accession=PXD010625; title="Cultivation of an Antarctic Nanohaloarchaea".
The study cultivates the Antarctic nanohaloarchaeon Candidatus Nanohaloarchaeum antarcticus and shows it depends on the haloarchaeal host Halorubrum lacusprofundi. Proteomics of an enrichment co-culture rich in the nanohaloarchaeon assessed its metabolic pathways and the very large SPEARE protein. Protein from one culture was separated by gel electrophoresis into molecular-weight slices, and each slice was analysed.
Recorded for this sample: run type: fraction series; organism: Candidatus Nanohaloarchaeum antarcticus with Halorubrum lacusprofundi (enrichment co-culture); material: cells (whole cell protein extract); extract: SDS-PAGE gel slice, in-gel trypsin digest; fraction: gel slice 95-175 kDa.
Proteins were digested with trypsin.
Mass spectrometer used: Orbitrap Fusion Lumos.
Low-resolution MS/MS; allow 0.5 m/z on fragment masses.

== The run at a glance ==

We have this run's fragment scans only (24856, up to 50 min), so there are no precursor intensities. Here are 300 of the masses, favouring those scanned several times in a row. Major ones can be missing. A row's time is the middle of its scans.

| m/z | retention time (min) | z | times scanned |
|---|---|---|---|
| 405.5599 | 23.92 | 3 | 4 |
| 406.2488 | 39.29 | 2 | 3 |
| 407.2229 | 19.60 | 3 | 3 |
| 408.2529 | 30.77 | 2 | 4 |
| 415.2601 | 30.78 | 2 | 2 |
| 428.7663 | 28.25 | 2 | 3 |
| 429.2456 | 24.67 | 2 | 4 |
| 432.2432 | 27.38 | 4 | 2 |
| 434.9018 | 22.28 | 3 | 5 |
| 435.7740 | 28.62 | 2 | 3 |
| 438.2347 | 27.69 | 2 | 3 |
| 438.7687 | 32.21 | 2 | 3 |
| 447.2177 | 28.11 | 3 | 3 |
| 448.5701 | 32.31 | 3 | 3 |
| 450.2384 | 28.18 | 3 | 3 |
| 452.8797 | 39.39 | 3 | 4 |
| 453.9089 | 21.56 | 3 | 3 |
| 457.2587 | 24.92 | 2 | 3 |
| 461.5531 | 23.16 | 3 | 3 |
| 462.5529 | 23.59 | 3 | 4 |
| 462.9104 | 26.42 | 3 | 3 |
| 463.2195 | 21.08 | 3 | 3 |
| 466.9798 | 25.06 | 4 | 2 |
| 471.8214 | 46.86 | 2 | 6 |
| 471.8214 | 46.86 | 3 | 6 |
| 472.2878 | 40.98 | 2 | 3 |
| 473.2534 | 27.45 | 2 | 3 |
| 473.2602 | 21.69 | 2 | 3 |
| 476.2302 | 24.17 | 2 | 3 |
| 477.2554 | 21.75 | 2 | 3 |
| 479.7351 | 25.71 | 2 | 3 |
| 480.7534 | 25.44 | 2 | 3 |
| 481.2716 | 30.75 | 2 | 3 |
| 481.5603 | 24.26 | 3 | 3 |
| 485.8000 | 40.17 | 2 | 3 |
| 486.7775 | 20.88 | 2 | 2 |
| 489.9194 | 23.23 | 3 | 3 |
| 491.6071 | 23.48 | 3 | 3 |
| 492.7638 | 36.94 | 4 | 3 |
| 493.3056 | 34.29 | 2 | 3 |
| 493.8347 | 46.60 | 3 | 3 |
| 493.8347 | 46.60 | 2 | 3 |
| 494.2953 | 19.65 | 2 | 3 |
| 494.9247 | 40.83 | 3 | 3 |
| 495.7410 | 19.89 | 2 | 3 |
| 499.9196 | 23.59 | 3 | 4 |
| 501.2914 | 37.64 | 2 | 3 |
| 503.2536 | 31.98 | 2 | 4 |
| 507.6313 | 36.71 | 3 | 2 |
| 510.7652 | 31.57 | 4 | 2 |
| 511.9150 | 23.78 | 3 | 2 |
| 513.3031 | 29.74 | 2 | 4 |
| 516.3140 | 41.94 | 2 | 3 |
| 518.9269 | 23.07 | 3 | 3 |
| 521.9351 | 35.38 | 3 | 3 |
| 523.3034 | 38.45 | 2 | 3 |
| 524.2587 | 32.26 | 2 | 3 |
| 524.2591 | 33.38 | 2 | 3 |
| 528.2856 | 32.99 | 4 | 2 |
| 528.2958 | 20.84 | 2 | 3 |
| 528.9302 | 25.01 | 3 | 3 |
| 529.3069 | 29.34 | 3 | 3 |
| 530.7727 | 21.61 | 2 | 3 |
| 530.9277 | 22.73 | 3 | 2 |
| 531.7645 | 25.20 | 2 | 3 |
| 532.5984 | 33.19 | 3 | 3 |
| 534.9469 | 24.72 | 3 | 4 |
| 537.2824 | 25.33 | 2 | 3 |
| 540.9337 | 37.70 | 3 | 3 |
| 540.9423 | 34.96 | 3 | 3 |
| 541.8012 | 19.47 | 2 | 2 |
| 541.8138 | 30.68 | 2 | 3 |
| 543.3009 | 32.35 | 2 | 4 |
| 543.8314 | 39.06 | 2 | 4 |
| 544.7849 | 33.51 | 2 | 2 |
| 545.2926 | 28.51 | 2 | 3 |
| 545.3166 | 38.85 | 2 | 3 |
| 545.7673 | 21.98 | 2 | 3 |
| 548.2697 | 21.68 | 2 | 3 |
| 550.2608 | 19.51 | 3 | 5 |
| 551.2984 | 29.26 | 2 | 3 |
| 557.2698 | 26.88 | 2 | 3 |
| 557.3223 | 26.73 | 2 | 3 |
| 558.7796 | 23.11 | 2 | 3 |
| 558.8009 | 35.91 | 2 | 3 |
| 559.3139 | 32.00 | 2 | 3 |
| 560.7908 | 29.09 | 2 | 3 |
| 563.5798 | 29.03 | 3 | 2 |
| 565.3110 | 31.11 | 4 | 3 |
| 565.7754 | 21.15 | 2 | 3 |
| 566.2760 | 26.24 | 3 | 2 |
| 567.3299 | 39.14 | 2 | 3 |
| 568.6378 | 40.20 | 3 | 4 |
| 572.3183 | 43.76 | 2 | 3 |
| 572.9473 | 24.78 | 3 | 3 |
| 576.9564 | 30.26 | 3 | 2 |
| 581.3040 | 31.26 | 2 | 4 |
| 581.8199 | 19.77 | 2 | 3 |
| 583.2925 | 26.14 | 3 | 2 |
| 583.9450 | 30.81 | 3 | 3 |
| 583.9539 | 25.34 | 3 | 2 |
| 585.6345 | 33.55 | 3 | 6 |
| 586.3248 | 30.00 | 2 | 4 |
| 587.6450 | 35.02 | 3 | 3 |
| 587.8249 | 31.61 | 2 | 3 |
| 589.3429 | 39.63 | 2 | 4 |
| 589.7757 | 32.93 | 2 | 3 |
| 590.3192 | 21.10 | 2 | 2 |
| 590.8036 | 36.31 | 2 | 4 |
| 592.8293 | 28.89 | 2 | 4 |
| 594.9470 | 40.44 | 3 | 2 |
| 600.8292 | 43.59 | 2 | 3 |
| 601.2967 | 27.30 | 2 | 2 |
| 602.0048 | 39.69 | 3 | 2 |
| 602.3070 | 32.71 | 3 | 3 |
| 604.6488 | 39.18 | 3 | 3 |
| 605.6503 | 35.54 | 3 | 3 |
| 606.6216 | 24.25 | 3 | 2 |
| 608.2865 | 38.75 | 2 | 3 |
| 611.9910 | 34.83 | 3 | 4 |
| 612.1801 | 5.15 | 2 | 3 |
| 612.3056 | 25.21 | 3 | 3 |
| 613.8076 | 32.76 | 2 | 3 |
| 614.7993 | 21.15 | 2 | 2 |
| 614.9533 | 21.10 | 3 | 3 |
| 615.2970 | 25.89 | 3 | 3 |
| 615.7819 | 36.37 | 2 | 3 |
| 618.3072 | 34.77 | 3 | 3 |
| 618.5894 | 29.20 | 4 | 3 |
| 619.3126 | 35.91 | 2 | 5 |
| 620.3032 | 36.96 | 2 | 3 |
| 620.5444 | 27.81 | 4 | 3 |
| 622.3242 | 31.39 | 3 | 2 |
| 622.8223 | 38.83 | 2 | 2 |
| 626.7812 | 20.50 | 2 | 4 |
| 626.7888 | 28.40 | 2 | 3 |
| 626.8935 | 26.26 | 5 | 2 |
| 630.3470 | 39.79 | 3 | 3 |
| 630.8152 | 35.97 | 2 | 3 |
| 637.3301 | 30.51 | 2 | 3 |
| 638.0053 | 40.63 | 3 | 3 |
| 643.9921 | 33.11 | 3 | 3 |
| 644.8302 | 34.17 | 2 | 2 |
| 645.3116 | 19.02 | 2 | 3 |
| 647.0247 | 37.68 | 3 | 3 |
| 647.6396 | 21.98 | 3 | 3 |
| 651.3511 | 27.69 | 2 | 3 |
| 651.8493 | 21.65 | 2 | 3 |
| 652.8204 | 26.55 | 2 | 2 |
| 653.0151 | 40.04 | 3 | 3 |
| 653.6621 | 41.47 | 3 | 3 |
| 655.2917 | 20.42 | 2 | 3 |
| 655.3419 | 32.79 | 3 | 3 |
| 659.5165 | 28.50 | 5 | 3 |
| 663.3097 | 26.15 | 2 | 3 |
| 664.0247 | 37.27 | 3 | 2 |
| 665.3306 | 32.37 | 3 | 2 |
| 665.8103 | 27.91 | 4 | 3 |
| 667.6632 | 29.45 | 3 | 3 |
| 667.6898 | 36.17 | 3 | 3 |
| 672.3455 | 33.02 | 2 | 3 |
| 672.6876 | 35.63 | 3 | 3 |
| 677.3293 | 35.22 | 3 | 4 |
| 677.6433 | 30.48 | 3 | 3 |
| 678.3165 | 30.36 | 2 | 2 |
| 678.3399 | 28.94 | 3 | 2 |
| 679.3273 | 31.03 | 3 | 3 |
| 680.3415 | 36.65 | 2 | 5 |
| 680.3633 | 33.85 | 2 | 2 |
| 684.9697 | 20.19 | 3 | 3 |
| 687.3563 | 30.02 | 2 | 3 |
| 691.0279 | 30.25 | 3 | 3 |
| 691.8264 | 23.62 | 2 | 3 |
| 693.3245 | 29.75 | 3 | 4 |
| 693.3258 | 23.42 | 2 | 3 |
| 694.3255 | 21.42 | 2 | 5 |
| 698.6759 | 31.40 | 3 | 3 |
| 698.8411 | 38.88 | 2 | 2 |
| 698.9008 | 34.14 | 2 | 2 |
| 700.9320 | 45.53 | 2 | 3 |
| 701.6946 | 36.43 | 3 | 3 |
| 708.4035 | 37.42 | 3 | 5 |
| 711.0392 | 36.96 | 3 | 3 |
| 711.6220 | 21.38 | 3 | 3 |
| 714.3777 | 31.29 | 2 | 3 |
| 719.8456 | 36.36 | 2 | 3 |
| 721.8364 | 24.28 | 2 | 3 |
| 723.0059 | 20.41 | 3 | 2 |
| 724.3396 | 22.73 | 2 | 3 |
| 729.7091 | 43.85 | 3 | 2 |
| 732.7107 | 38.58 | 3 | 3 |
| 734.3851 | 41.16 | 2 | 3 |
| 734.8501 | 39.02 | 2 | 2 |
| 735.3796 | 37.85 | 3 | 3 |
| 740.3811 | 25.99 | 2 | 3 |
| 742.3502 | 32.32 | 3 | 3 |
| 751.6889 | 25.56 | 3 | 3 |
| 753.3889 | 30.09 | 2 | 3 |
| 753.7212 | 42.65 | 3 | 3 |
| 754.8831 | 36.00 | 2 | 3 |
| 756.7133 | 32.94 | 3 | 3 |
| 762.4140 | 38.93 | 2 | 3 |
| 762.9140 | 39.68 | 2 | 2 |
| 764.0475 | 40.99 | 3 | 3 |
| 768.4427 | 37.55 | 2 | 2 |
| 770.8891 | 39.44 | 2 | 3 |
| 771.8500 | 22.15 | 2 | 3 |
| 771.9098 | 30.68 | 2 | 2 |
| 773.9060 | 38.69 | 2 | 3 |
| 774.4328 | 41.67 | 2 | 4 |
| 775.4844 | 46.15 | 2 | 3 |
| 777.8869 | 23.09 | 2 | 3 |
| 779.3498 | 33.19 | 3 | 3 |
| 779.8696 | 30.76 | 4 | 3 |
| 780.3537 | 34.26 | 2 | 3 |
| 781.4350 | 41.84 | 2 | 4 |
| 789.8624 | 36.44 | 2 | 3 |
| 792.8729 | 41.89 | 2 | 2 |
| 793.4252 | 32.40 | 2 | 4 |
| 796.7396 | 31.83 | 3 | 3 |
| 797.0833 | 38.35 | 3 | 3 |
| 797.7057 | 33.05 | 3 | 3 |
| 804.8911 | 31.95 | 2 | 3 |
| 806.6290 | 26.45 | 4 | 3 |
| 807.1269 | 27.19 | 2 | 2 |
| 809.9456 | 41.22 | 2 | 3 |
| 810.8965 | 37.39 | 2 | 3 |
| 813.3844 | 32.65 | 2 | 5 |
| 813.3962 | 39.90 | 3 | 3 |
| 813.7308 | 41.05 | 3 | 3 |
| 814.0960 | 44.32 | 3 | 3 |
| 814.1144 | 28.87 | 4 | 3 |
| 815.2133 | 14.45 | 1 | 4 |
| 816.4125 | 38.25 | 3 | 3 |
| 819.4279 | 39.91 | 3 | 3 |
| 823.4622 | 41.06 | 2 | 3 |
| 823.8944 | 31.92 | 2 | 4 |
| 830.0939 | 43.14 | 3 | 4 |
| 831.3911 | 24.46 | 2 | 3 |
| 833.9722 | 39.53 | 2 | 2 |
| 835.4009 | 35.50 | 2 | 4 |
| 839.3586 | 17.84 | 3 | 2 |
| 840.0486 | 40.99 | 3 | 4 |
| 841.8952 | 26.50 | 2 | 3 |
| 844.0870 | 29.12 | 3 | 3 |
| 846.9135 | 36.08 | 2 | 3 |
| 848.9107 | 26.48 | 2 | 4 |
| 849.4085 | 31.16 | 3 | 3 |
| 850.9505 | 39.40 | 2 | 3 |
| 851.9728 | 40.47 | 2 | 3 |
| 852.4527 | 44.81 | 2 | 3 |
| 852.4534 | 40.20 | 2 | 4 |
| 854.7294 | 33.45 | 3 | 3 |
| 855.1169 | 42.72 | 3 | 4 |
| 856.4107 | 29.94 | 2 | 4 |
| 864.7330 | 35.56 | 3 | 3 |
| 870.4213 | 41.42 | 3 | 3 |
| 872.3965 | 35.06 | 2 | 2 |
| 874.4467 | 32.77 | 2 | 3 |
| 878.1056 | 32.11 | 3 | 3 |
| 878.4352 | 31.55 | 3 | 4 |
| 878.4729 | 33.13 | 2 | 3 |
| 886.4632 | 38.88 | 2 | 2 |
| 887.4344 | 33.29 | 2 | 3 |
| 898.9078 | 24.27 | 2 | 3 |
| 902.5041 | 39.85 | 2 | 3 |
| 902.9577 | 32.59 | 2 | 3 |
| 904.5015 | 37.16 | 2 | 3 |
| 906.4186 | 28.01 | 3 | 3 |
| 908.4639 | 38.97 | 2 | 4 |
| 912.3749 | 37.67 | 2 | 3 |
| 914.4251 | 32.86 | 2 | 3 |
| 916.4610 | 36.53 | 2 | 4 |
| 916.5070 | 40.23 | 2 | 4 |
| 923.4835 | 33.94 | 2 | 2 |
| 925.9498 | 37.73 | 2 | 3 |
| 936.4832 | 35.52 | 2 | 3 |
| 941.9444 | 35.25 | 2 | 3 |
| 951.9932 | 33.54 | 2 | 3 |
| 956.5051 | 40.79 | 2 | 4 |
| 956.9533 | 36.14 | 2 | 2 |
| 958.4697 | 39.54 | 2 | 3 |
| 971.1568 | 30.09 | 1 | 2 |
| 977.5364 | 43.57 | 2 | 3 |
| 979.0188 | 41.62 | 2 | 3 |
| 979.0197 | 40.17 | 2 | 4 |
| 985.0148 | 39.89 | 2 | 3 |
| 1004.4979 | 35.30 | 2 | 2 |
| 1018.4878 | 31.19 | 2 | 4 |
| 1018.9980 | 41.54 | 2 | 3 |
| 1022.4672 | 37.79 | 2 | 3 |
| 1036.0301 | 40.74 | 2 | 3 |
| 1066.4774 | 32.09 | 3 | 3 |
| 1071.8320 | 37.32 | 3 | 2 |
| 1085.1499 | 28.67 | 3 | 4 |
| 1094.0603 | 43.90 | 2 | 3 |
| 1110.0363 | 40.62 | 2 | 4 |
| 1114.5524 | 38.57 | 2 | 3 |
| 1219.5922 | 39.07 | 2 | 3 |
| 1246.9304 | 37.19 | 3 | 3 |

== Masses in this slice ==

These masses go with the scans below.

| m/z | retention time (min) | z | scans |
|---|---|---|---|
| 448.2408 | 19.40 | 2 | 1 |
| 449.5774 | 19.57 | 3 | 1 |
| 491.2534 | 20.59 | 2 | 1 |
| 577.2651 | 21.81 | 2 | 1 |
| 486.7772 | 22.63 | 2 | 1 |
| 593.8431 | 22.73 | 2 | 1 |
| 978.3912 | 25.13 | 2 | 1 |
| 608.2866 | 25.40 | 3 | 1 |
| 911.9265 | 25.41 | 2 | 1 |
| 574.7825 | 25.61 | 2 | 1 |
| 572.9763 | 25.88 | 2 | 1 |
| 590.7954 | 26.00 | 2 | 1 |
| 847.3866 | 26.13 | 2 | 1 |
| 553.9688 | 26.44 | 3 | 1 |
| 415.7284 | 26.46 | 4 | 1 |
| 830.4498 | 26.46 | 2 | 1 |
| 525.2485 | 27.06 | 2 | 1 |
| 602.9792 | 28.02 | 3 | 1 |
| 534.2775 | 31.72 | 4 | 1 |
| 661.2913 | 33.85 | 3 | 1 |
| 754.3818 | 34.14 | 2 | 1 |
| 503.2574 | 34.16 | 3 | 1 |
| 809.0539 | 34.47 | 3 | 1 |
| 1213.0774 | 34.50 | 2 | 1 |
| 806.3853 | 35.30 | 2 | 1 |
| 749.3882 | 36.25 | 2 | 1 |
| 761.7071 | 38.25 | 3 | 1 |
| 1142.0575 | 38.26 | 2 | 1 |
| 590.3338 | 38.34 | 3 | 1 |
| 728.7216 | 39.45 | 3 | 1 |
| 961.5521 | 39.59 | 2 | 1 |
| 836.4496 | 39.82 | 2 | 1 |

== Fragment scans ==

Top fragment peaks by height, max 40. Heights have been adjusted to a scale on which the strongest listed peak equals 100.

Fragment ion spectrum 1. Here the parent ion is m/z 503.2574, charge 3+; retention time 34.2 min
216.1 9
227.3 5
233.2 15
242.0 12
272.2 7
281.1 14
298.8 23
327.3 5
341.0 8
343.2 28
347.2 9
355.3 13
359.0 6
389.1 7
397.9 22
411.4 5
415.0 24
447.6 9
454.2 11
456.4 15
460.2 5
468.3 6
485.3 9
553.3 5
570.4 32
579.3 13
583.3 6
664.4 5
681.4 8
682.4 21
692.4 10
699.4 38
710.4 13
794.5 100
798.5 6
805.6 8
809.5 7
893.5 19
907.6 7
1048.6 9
Peak labels: {"272.2": "y2", "343.2": "y3", "456.4": "y4", "570.4": "y5", "699.4": "y6", "798.5": "y7", "1048.6": "y9", "216.1": "b2", "347.2": "b3", "460.2": "b4", "710.4": "b6", "809.5": "b7", "583.3": "b10^2", "553.3": "y5-17", "681.4": "y6-18", "692.4": "b6-18", "682.4": "y6-17 or a6"}
First choice: SQMISYVENIAPR
Reliability: 99%

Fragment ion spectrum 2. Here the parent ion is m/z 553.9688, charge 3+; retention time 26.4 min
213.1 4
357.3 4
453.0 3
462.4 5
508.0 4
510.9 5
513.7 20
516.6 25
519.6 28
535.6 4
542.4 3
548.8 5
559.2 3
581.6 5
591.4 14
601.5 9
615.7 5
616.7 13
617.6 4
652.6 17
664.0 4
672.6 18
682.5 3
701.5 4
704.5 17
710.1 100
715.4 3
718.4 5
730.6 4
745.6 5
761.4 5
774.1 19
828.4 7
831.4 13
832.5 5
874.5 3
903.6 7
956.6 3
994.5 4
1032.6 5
Peak labels: {"462.4": "y4", "591.4": "y5", "704.5": "y6", "903.6": "y8", "1032.6": "y9", "581.6": "y10^2", "616.7": "y11^2", "652.6": "y12^2", "710.1": "y13^2", "774.1": "y14^2", "357.3": "b3", "828.4": "b8", "956.6": "b9", "516.6": "y14^3 or y9^2"}
First choice: LKDAAEEAKIELSSR
Reliability: 99%

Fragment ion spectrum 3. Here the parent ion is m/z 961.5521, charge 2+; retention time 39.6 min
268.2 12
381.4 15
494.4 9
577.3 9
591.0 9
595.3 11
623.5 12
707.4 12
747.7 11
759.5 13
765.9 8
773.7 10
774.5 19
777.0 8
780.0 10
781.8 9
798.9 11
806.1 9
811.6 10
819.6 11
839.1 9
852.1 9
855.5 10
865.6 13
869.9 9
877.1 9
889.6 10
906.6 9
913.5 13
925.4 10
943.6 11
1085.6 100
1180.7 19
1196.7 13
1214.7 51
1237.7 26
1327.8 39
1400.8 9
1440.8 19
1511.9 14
Peak labels: {"774.5": "y8", "889.6": "y9", "1085.6": "y11", "1214.7": "y12", "1327.8": "y13", "1440.8": "y14", "1511.9": "y15", "806.1": "y16^2", "595.3": "b6", "1196.7": "y12-18", "577.3": "b6-18", "819.6": "b8-18", "906.6": "a9"}
First choice: LTPVALLEPVDVGGVTVSR
Reliability: 99%

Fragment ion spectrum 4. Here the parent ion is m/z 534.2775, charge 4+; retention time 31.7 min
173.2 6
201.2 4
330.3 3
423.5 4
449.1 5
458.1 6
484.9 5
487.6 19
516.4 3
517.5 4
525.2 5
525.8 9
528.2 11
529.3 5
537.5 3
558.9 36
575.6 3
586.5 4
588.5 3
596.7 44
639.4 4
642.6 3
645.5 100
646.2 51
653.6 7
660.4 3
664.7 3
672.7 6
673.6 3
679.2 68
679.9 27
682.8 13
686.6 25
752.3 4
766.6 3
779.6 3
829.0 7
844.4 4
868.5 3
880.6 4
Peak labels: {"517.5": "y4", "588.5": "y5", "537.5": "y10^2", "525.8": "y14^3", "558.9": "y15^3", "596.7": "y16^3", "679.2": "y18^3", "201.2": "b2", "528.2": "y10-18^2", "679.9": "b12-18^2", "173.2": "a2", "487.6": "y13^3 or y9^2", "645.5": "b11^2 or y17^3"}
First choice: VTFIVDDRDVESAVAEGRR
Reliability: 90%

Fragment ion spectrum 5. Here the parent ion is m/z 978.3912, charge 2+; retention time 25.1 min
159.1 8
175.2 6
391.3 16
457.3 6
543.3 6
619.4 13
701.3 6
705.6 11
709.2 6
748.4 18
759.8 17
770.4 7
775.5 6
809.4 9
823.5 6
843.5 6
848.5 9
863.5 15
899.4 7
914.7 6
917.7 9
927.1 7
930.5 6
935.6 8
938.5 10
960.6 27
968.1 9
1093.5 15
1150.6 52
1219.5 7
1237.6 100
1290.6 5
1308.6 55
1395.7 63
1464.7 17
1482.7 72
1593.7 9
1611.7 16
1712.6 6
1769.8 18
Peak labels: {"175.2": "y1", "391.3": "y3", "619.4": "y5", "748.4": "y6", "1150.6": "y10", "1237.6": "y11", "1308.6": "y12", "1395.7": "y13", "1482.7": "y14", "1611.7": "y15", "1712.6": "y16", "1769.8": "y17", "1219.5": "y11-18", "1290.6": "y12-18", "1464.7": "y14-18", "1593.7": "y15-18", "457.3": "b4-17", "543.3": "b5-18", "701.3": "b7-18", "863.5": "y7 or b9", "960.6": "b10-18 or y8-18", "1093.5": "y9 or b11"}
First choice: WGTESSASGDDDEEVSER
Reliability: 99%

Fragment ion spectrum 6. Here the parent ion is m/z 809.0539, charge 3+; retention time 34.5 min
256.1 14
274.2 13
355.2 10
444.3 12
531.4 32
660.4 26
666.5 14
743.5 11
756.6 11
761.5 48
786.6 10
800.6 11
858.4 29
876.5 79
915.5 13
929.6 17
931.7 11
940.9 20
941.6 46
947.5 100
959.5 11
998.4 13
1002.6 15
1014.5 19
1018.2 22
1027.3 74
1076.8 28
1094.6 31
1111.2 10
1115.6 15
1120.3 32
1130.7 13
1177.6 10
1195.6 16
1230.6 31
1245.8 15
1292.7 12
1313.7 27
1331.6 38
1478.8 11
Peak labels: {"444.3": "y4", "531.4": "y5", "660.4": "y6", "761.5": "y7", "876.5": "y8", "947.5": "y9", "1094.6": "y10", "1195.6": "y11", "940.9": "y17^2", "998.4": "y18^2", "1027.3": "y19^2", "1076.8": "y20^2", "1120.3": "y21^2", "274.2": "b3", "800.6": "b8", "915.5": "b9", "1014.5": "b10", "1115.6": "b11", "1230.6": "b12", "1331.6": "b13", "666.5": "b13^2", "1478.8": "b14", "743.5": "y7-18", "858.4": "y8-18", "929.6": "y9-18", "1177.6": "y11-18", "1292.7": "y12-18", "1018.2": "y19-18^2", "1111.2": "y21-18^2", "256.1": "b3-18", "355.2": "b4-18", "1313.7": "b13-18"}
First choice: DASVGDVRDVTDTFADTESGVIR
Reliability: 99%

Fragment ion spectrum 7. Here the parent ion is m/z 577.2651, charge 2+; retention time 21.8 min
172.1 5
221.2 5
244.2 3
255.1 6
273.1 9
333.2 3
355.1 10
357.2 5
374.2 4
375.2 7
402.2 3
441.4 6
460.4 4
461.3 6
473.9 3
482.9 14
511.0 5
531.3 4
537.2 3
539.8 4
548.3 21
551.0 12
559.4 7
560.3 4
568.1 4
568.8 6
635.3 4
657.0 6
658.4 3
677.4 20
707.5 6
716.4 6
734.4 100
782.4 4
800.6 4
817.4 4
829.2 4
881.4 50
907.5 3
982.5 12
Peak labels: {"333.2": "y3", "461.3": "y4", "548.3": "y5", "677.4": "y6", "734.4": "y7", "881.4": "y8", "441.4": "y8^2", "982.5": "y9", "172.1": "b2", "273.1": "b3", "531.3": "y5-17", "716.4": "y7-18", "482.9": "y9-18^2", "255.1": "b3-18", "402.2": "b4-18"}
First choice: GNTFGESQSAR
Reliability: 99%

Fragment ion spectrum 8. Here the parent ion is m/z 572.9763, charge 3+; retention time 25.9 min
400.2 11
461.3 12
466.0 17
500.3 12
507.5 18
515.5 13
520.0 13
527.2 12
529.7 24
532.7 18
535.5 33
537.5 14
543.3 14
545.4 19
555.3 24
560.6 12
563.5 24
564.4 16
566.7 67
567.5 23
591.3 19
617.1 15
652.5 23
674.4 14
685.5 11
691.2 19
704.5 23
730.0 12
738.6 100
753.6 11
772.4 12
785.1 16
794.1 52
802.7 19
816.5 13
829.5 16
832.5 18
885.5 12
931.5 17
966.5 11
Compared with scan 2, the neutral mass is about 57.02 Da heavier. The peaks in common include scan 2's y5, y6, y11^2 and y12^2. Moved by the same mass, divided by the ion's charge: scan 2's b8 to 885.5, y13^2 to 738.6, y14^2 to 802.7.
Peak labels: {"591.3": "y5", "704.5": "y6", "832.5": "y7", "617.1": "y11^2", "652.5": "y12^2", "738.6": "y13^2", "802.7": "y14^2", "535.5": "y14^3", "885.5": "b8", "507.5": "b9^2"}
First choice: LKD(+57.02)AAEEAKIELSSR
Reliability: 65%
Other candidates: LKDAAEE(+57.02)AKIELSSR [5%]; LKDAAE(+57.02)EAKIELSSR [5%]
The peaks do not settle the modification site.

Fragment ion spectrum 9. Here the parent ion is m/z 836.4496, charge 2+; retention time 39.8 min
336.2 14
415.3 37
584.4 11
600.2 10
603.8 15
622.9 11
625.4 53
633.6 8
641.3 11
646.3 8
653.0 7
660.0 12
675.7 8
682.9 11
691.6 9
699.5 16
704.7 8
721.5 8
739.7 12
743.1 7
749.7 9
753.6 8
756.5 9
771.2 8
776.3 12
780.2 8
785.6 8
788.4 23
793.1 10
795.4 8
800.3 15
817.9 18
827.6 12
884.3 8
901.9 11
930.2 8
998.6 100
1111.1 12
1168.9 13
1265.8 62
Peak labels: {"415.3": "y5", "625.4": "y7", "788.4": "y8", "998.6": "y10", "1168.9": "y12", "1265.8": "y13", "633.6": "y13^2", "336.2": "b3", "646.3": "a7", "827.6": "p-18^2"}
First choice: GMFAPGLPLYPLPGGGK
Reliability: 99%

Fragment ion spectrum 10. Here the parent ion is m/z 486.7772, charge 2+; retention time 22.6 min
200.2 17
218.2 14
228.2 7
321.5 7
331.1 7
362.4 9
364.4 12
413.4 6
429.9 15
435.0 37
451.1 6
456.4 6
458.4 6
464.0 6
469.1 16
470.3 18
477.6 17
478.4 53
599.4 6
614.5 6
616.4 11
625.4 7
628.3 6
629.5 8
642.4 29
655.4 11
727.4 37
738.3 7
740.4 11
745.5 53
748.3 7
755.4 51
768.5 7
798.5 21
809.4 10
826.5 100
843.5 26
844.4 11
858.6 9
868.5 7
Peak labels: {"218.2": "y2", "331.1": "y3", "616.4": "y5", "745.5": "y6", "858.6": "y7", "429.9": "y7^2", "228.2": "b2", "642.4": "b5", "755.4": "b6", "826.5": "b7", "599.4": "y5-17", "364.4": "y6-18^2", "625.4": "b5-17", "738.3": "b6-17", "809.4": "b7-17", "798.5": "a7", "200.2": "a2 or y2-18", "727.4": "a6 or y6-18"}
First choice: NLEREIAK
Reliability: 99%

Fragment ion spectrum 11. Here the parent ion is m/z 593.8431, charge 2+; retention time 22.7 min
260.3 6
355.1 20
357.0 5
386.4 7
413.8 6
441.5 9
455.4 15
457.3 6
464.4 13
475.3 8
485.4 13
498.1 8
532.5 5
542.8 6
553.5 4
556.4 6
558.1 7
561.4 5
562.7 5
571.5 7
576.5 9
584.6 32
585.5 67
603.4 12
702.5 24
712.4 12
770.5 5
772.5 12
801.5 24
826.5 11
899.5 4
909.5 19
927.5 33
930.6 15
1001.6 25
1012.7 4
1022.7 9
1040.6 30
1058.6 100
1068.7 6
Peak labels: {"260.3": "y2", "475.3": "y4", "603.4": "y5", "702.5": "y6", "801.5": "y7", "930.6": "y8", "1001.6": "y9", "1058.6": "y10", "386.4": "b4", "485.4": "b5", "712.4": "b7", "826.5": "b8", "413.8": "b8^2", "927.5": "b9", "464.4": "b9^2", "1040.6": "b10", "909.5": "b9-18", "1022.7": "b10-18", "556.4": "a6", "899.5": "a9", "584.6": "p-18^2"}
First choice: KGAEVVQNTIK
Reliability: 99%

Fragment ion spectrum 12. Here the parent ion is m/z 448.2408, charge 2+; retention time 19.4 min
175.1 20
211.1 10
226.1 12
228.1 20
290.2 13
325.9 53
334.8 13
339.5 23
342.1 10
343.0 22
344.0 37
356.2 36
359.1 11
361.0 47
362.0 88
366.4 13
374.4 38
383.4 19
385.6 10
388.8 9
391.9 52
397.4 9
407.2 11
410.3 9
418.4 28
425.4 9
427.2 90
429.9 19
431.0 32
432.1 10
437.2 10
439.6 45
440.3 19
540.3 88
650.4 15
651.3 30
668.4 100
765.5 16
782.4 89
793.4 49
Peak labels: {"175.1": "y1", "290.2": "y2", "427.2": "y3", "540.3": "y4", "668.4": "y5", "334.8": "y5^2", "782.4": "y6", "391.9": "y6^2", "228.1": "b2", "356.2": "b3", "650.4": "y5-18", "651.3": "y5-17", "211.1": "b2-17", "439.6": "p-18^2"}
First choice: LNQIHDR
Reliability: 99%

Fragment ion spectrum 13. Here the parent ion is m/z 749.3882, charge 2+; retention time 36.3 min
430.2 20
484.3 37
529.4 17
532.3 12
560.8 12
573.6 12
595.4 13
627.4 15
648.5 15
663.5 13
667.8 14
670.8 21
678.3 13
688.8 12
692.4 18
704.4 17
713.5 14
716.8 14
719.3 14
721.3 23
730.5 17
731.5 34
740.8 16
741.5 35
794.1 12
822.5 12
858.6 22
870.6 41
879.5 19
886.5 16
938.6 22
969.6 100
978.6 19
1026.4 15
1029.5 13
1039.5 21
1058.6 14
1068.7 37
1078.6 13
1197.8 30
Peak labels: {"484.3": "y4", "741.5": "y6", "870.6": "y7", "969.6": "y8", "1068.7": "y9", "1197.8": "y10", "663.5": "y11^2", "430.2": "b4", "529.4": "b5", "740.8": "p-18^2"}
First choice: DGQEVVEAWPVIR
Reliability: 99%

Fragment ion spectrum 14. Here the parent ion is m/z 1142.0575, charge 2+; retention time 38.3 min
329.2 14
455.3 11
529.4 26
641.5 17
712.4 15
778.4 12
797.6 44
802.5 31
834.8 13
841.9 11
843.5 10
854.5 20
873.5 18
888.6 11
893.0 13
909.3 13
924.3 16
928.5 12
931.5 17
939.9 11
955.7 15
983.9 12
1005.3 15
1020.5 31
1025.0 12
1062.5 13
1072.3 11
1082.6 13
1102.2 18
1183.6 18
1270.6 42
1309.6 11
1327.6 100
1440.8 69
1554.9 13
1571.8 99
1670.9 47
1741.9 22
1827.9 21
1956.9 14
Peak labels: {"329.2": "y3", "529.4": "y5", "802.5": "y8", "873.5": "y9", "1020.5": "y10", "1183.6": "y11", "1270.6": "y12", "1327.6": "y13", "1440.8": "y14", "1571.8": "y15", "1670.9": "y16", "1741.9": "y17", "1956.9": "y20", "455.3": "b6", "712.4": "b9", "843.5": "b10", "1309.6": "y13-18", "1082.6": "b13-18", "928.5": "a11"}
First choice: ALAAGASAVMLGSYFAGTDEAPGR
Reliability: 99%

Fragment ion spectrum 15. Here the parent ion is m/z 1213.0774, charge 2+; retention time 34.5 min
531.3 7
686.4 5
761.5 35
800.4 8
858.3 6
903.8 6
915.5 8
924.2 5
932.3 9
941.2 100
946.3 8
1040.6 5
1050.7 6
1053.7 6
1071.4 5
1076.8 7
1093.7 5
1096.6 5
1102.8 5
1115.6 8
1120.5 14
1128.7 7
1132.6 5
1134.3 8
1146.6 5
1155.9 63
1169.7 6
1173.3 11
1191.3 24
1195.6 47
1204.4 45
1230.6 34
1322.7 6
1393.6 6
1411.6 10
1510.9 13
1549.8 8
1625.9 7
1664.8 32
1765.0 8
Same neutral mass as scan 6, at another charge and at about the same time. Shared peaks include scan 6's b9, b11, b12, y5, y7, y11, y17^2 and y21^2.
Peak labels: {"531.3": "y5", "761.5": "y7", "1195.6": "y11", "1411.6": "y13", "1510.9": "y14", "1625.9": "y15", "941.2": "y17^2", "1120.5": "y21^2", "1155.9": "y22^2", "800.4": "b8", "915.5": "b9", "1115.6": "b11", "1230.6": "b12", "1549.8": "b15", "1664.8": "b16", "1765.0": "y16-17", "932.3": "y17-18^2", "1146.6": "y22-18^2", "1204.4": "p-18^2"}
First choice: DASVGDVRDVTDTFADTESGVIR
Reliability: 99%

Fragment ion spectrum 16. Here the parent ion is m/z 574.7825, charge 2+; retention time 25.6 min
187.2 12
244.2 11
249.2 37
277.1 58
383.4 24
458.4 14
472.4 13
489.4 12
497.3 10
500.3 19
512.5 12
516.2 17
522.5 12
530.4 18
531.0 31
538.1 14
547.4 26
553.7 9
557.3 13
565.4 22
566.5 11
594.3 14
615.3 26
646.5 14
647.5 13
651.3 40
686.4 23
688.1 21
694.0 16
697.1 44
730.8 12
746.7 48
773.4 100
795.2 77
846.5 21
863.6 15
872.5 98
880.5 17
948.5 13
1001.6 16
Peak labels: {"244.2": "y2", "500.3": "y6", "615.3": "y7", "686.4": "y8", "773.4": "y9", "872.5": "y10", "1001.6": "y11", "277.1": "b2", "516.2": "b5-18", "249.2": "a2"}
First choice: FEVSADGGAAPK
Reliability: 99%

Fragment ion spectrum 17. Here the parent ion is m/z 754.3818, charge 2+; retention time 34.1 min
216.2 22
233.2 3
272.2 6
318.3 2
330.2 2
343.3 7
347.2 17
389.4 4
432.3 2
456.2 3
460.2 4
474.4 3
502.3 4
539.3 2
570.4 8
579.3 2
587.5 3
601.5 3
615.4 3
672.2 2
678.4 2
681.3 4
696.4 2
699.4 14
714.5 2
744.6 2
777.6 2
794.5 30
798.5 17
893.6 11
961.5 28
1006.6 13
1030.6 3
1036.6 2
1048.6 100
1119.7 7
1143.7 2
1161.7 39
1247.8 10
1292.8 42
Same neutral mass as scan 1, in a different charge state and at about the same time. Shared peaks include scan 1's b4, y2, y3, y4, y5, y6, y7 and y9.
Peak labels: {"272.2": "y2", "343.3": "y3", "456.2": "y4", "570.4": "y5", "699.4": "y6", "798.5": "y7", "961.5": "y8", "1048.6": "y9", "1161.7": "y10", "1292.8": "y11", "216.2": "b2", "347.2": "b3", "460.2": "b4", "681.3": "y6-18", "1030.6": "y9-18", "1143.7": "y10-18", "330.2": "b3-17", "432.3": "a4"}
First choice: SQMISYVENIAPR
Reliability: 99%

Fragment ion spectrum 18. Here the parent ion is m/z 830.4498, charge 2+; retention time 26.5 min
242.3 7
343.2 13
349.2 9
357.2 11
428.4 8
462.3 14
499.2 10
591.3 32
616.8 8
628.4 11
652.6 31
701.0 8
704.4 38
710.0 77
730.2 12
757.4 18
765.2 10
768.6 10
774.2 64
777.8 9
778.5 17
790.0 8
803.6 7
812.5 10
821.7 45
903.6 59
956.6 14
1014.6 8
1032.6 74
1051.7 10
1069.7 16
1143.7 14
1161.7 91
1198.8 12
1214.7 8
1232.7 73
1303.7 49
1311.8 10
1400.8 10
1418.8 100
The same neutral mass as scan 2, at another charge and at about the same time. The peaks in common include that scan's y5, y6, y8, y9, y11^2, y12^2, y13^2 and y14^2.
Peak labels: {"349.2": "y3", "462.3": "y4", "591.3": "y5", "704.4": "y6", "903.6": "y8", "1032.6": "y9", "1161.7": "y10", "1232.7": "y11", "616.8": "y11^2", "1303.7": "y12", "652.6": "y12^2", "1418.8": "y13", "710.0": "y13^2", "774.2": "y14^2", "242.3": "b2", "357.2": "b3", "428.4": "b4", "499.2": "b5", "628.4": "b6", "757.4": "b7", "956.6": "b9", "1069.7": "b10", "1198.8": "b11", "1311.8": "b12", "1014.6": "y9-18", "1143.7": "y10-18", "1214.7": "y11-18", "1400.8": "y13-18", "701.0": "y13-18^2", "765.2": "y14-18^2", "1051.7": "b10-18", "821.7": "p-18^2"}
First choice: LKDAAEEAKIELSSR
Reliability: 99%

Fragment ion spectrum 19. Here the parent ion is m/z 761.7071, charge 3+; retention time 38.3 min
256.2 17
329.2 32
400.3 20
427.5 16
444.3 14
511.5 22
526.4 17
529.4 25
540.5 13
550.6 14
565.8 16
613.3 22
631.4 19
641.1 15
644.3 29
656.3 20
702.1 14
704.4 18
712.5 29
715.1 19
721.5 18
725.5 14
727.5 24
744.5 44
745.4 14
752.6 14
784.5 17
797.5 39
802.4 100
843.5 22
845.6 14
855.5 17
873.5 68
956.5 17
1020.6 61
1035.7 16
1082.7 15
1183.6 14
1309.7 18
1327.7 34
Same neutral mass as scan 14, at another charge and at about the same time. Recurring here: that scan's b10, y3, y5, y8, y9, y10, y11 and y13.
Peak labels: {"329.2": "y3", "400.3": "y4", "529.4": "y5", "644.3": "y6", "745.4": "y7", "802.4": "y8", "873.5": "y9", "1020.6": "y10", "1183.6": "y11", "1327.7": "y13", "256.2": "b3", "613.3": "b8", "712.5": "b9", "843.5": "b10", "956.5": "b11", "784.5": "y8-18", "855.5": "y9-18", "1309.7": "y13-18"}
First choice: ALAAGASAVMLGSYFAGTDEAPGR
Reliability: 99%

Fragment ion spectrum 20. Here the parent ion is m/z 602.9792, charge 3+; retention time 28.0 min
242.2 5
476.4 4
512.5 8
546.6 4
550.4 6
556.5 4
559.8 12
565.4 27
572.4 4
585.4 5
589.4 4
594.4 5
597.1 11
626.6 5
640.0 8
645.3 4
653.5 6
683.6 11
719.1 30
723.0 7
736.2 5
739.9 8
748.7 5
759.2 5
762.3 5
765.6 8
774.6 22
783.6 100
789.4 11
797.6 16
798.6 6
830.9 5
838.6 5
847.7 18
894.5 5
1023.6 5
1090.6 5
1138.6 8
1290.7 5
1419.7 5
Peak labels: {"476.4": "y4", "1023.6": "y8", "512.5": "y8^2", "1138.6": "y9", "626.6": "y10^2", "683.6": "y11^2", "719.1": "y12^2", "783.6": "y13^2", "847.7": "y14^2", "565.4": "y14^3", "242.2": "b2", "556.5": "b5", "830.9": "b14^2", "1419.7": "y12-17", "774.6": "y13-18^2", "838.6": "y14-18^2", "597.1": "p-18^3"}
First choice: LKEANLDFERDVTEK
Reliability: 99%

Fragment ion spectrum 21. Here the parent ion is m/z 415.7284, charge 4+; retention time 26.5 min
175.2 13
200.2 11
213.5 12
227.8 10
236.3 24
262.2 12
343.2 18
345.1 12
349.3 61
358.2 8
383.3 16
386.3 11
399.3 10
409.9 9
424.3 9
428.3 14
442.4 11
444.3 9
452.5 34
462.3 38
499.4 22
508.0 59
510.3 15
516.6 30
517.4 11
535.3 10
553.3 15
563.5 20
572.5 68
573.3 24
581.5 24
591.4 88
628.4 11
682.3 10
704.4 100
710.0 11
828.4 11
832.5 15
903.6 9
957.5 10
The same neutral mass as scan 2, in a different charge state and at about the same time. The peaks in common include scan 2's b8, y4, y5, y6, y8, y10^2 and y13^2.
Peak labels: {"175.2": "y1", "262.2": "y2", "349.3": "y3", "462.3": "y4", "591.4": "y5", "704.4": "y6", "832.5": "y7", "903.6": "y8", "452.5": "y8^2", "345.1": "y9^3", "581.5": "y10^2", "710.0": "y13^2", "428.3": "b4", "499.4": "b5", "628.4": "b6", "828.4": "b8", "535.3": "b10^2", "444.3": "y4-18", "508.0": "y9-18^2", "572.5": "y10-18^2", "516.6": "y14^3 or y9^2"}
First choice: LKDAAEEAKIELSSR
Reliability: 99%

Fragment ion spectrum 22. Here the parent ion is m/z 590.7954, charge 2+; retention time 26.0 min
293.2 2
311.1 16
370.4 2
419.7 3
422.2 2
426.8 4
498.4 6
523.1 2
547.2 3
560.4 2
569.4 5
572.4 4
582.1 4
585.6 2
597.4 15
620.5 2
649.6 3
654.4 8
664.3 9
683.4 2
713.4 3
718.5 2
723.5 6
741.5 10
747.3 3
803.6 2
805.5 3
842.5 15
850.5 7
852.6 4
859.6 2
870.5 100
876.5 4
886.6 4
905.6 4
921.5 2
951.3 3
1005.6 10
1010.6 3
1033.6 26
Peak labels: {"311.1": "y2", "683.4": "y6", "498.4": "b4", "597.4": "b5", "654.4": "b6", "741.5": "b7", "870.5": "b8", "1033.6": "b9", "293.2": "y2-18", "422.2": "y3-18", "723.5": "b7-18", "852.6": "b8-18", "569.4": "a5", "842.5": "a8", "1005.6": "a9"}
First choice: IREVVGSEYE
Reliability: 99%

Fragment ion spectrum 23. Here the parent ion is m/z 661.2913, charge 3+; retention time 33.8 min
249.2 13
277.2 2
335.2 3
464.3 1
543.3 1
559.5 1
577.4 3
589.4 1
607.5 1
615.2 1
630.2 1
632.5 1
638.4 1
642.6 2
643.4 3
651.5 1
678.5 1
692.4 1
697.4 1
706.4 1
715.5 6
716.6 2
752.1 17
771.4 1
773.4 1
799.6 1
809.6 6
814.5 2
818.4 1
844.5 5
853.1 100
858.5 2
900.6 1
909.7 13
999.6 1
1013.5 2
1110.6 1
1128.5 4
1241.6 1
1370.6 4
Peak labels: {"335.2": "y2", "577.4": "y4", "1013.5": "y7", "752.1": "y11^2", "809.6": "y12^2", "853.1": "y13^2", "909.7": "y14^2", "277.2": "b2", "249.2": "a2"}
First choice: YISDAFRDC(+57.02)FELEC(+57.02)R with an M+1 precursor
Reliability: 99%

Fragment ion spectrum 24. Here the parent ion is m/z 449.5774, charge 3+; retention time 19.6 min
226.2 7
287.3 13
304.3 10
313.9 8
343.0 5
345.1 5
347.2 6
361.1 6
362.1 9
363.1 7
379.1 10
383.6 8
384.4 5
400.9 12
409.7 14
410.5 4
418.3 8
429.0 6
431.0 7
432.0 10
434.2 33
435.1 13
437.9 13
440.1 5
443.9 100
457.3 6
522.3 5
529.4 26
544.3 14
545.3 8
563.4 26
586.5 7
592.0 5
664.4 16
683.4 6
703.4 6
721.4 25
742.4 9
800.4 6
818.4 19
Peak labels: {"347.2": "y3", "434.2": "y4", "563.4": "y5", "664.4": "y6", "721.4": "y7", "818.4": "y8", "409.7": "y8^2", "522.3": "y10^2", "304.3": "b2", "529.4": "b4", "313.9": "b5^2", "683.4": "b6", "457.3": "b8^2", "800.4": "y8-18", "400.9": "y11^3 or y8-18^2", "443.9": "p-18^3", "435.1": "y4 M+1"}
First choice: FRPKPGTESTAR
Reliability: 99%

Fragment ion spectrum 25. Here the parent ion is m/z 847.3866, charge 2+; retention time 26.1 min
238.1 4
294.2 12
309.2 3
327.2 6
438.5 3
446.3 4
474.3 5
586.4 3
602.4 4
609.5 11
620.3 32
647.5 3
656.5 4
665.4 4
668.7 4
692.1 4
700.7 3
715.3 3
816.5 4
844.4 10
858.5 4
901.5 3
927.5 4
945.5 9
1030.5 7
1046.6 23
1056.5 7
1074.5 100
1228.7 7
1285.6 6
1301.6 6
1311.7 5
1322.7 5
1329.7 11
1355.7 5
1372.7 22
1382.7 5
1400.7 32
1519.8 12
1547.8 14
Peak labels: {"294.2": "y2", "620.3": "y6", "586.4": "b5", "715.3": "b6", "844.4": "b7", "945.5": "b8", "1074.5": "b9", "1228.7": "b11", "1329.7": "b12", "665.4": "b12^2", "1400.7": "b13", "1547.8": "b14", "602.4": "y6-18", "927.5": "b8-18", "1056.5": "b9-18", "1311.7": "b12-18", "1382.7": "b13-18", "816.5": "a7", "1046.6": "a9", "1301.6": "a12", "1372.7": "a13", "1519.8": "a14"}
First choice: SEVNREETEPGTAFQ
Reliability: 99%

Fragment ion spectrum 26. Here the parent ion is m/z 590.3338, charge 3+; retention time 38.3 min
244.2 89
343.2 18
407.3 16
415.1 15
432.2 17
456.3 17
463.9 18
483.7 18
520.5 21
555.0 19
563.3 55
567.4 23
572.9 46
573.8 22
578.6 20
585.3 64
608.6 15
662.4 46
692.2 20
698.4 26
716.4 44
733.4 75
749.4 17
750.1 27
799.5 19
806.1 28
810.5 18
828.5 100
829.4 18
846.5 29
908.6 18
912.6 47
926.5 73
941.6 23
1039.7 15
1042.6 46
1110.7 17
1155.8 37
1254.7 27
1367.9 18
Peak labels: {"1042.6": "y9", "1155.8": "y10", "578.6": "y10^2", "692.2": "y12^2", "749.4": "y13^2", "806.1": "y14^2", "244.2": "y2 or a3", "415.1": "b8^2 or y7^2", "810.5": "y7-18 or b8-18", "828.5": "y7 or b8", "941.6": "y8 or b9"}
First choice: ASLDNILTIPLMKDPK
Reliability: 99%

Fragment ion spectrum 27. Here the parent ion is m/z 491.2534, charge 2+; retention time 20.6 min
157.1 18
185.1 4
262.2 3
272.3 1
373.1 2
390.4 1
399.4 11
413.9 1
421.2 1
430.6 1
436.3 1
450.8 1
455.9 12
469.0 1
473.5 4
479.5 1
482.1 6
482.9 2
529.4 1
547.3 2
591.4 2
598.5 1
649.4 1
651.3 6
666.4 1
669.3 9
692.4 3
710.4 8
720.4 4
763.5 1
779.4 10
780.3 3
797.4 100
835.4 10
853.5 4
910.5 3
Peak labels: {"262.2": "y2", "710.4": "y5", "797.4": "y6", "399.4": "y6^2", "910.5": "y7", "455.9": "y7^2", "185.1": "b2", "591.4": "b5", "720.4": "b6", "835.4": "b7", "779.4": "y6-18", "157.1": "a2"}
First choice: AISYREDK
Reliability: 99%

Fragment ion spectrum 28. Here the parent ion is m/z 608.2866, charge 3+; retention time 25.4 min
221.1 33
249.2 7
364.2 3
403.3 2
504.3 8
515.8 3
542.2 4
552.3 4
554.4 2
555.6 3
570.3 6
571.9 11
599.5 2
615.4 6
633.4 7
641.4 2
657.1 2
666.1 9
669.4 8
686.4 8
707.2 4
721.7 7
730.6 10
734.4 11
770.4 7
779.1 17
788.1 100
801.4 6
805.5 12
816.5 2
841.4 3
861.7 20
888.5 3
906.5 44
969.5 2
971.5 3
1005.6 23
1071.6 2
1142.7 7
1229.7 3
Peak labels: {"403.3": "y3", "504.3": "y4", "633.4": "y5", "734.4": "y6", "805.5": "y7", "906.5": "y8", "1005.6": "y9", "1142.7": "y10", "571.9": "y10^2", "1229.7": "y11", "666.1": "y12^2", "730.6": "y13^2", "788.1": "y14^2", "861.7": "y15^2", "249.2": "b2", "364.2": "b3", "888.5": "y8-18", "779.1": "y14-18^2", "1071.6": "b10-18", "221.1": "a2"}
First choice: TFDETSHVTATETVER
Reliability: 99%

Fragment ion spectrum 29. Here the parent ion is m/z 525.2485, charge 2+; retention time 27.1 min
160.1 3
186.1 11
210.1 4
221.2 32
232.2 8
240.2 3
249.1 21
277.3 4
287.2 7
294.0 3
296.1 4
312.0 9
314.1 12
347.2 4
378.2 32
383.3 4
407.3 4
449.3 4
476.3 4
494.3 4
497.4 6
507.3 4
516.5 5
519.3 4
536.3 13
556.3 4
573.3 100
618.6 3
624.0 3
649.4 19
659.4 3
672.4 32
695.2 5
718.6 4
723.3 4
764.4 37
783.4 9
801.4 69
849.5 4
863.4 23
Peak labels: {"232.2": "y2", "347.2": "y3", "476.3": "y4", "573.3": "y5", "287.2": "y5^2", "672.4": "y6", "801.4": "y7", "249.1": "b2", "378.2": "b3", "783.4": "y7-18", "221.2": "a2", "449.3": "a4"}
First choice: TFEVPEDGR
Reliability: 99%

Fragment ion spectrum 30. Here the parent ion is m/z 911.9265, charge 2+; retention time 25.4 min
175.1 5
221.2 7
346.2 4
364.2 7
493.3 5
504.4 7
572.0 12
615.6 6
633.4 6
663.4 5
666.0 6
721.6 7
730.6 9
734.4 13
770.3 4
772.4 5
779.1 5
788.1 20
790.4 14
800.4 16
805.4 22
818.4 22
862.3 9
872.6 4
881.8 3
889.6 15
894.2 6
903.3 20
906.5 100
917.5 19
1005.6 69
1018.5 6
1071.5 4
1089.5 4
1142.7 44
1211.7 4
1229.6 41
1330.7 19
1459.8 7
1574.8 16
Same neutral mass as scan 28, in a different charge state and at about the same time. Recurring here: scan 28's y8, y9, y10, y10^2, y11, y12^2, y13^2 and y14^2.
Peak labels: {"175.1": "y1", "504.4": "y4", "633.4": "y5", "734.4": "y6", "805.4": "y7", "906.5": "y8", "1005.6": "y9", "1142.7": "y10", "572.0": "y10^2", "1229.6": "y11", "615.6": "y11^2", "1330.7": "y12", "666.0": "y12^2", "1459.8": "y13", "730.6": "y13^2", "1574.8": "y14", "788.1": "y14^2", "364.2": "b3", "493.3": "b4", "818.4": "b7", "917.5": "b8", "1018.5": "b9", "1089.5": "b10", "1211.7": "y11-18", "721.6": "y13-18^2", "779.1": "y14-18^2", "346.2": "b3-18", "663.4": "b6-18", "800.4": "b7-18", "1071.5": "b10-18", "221.2": "a2", "790.4": "a7", "889.6": "y8-17 or a8", "903.3": "p-18^2"}
First choice: TFDETSHVTATETVER
Reliability: 99%

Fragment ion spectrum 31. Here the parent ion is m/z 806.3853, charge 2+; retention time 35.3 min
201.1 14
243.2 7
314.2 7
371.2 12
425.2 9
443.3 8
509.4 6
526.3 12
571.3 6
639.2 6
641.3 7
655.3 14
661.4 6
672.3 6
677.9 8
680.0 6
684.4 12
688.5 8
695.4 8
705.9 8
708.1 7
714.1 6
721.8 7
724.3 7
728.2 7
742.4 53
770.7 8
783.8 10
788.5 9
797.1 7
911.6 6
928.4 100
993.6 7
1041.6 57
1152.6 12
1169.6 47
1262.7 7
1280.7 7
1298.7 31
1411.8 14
Peak labels: {"526.3": "y4", "655.3": "y5", "742.4": "y6", "928.4": "y7", "1041.6": "y8", "1169.6": "y9", "1298.7": "y10", "1411.8": "y11", "770.7": "y12^2", "201.1": "b2", "314.2": "b3", "443.3": "b4", "571.3": "b5", "684.4": "b6", "509.4": "y4-17", "724.3": "y6-18", "1152.6": "y9-17", "1280.7": "y10-18", "425.2": "y3 or b4-18"}
First choice: AELEQLWSETSYR
Reliability: 99%

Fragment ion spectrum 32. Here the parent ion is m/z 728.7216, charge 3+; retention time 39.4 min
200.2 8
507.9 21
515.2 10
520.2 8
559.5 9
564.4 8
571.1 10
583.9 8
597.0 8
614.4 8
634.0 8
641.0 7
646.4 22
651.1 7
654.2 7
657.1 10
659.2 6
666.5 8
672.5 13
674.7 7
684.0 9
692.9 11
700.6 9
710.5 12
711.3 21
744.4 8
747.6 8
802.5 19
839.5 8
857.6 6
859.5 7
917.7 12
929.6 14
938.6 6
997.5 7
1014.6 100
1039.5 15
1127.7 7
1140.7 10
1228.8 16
Peak labels: {"559.5": "y5", "646.4": "y6", "802.5": "y8", "917.7": "y9", "1014.6": "y10", "507.9": "y10^2", "1127.7": "y11", "564.4": "y11^2", "1228.8": "y12", "857.6": "b9", "997.5": "y10-17", "839.5": "b9-18", "938.6": "b10-18", "1039.5": "b11-18", "711.3": "b15-18^2", "200.2": "a2"}
First choice: NIGGIDEASVTLPDGVSILTGR
Reliability: 90%

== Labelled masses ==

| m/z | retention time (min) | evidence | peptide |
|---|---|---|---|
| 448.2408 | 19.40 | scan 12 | LNQIHDR |
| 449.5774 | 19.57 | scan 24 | FRPKPGTESTAR |
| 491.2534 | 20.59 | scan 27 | AISYREDK |
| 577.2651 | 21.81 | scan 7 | GNTFGESQSAR |
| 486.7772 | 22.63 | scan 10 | NLEREIAK |
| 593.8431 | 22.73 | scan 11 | KGAEVVQNTIK |
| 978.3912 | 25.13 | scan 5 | WGTESSASGDDDEEVSER |
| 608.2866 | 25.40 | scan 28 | TFDETSHVTATETVER |
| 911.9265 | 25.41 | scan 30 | TFDETSHVTATETVER |
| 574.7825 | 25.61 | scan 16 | FEVSADGGAAPK |
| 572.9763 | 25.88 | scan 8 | LKD(+57.02)AAEEAKIELSSR (uncertain) |
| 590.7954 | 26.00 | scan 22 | IREVVGSEYE |
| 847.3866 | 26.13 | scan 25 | SEVNREETEPGTAFQ |
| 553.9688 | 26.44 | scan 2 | LKDAAEEAKIELSSR |
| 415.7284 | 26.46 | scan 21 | LKDAAEEAKIELSSR |
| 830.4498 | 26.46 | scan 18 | LKDAAEEAKIELSSR |
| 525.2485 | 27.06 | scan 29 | TFEVPEDGR |
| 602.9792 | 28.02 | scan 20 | LKEANLDFERDVTEK |
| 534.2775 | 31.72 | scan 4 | VTFIVDDRDVESAVAEGRR |
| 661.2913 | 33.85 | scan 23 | YISDAFRDC(+57.02)FELEC(+57.02)R with an M+1 precursor |
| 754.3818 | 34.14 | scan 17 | SQMISYVENIAPR |
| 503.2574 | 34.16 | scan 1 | SQMISYVENIAPR |
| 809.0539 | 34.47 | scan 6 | DASVGDVRDVTDTFADTESGVIR |
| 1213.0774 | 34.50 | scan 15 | DASVGDVRDVTDTFADTESGVIR |
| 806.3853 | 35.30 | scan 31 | AELEQLWSETSYR |
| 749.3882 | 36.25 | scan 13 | DGQEVVEAWPVIR |
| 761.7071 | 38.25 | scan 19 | ALAAGASAVMLGSYFAGTDEAPGR |
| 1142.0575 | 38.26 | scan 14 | ALAAGASAVMLGSYFAGTDEAPGR |
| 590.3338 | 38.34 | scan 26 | ASLDNILTIPLMKDPK |
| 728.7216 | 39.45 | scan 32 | NIGGIDEASVTLPDGVSILTGR |
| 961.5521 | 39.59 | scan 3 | LTPVALLEPVDVGGVTVSR |
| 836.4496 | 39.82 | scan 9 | GMFAPGLPLYPLPGGGK |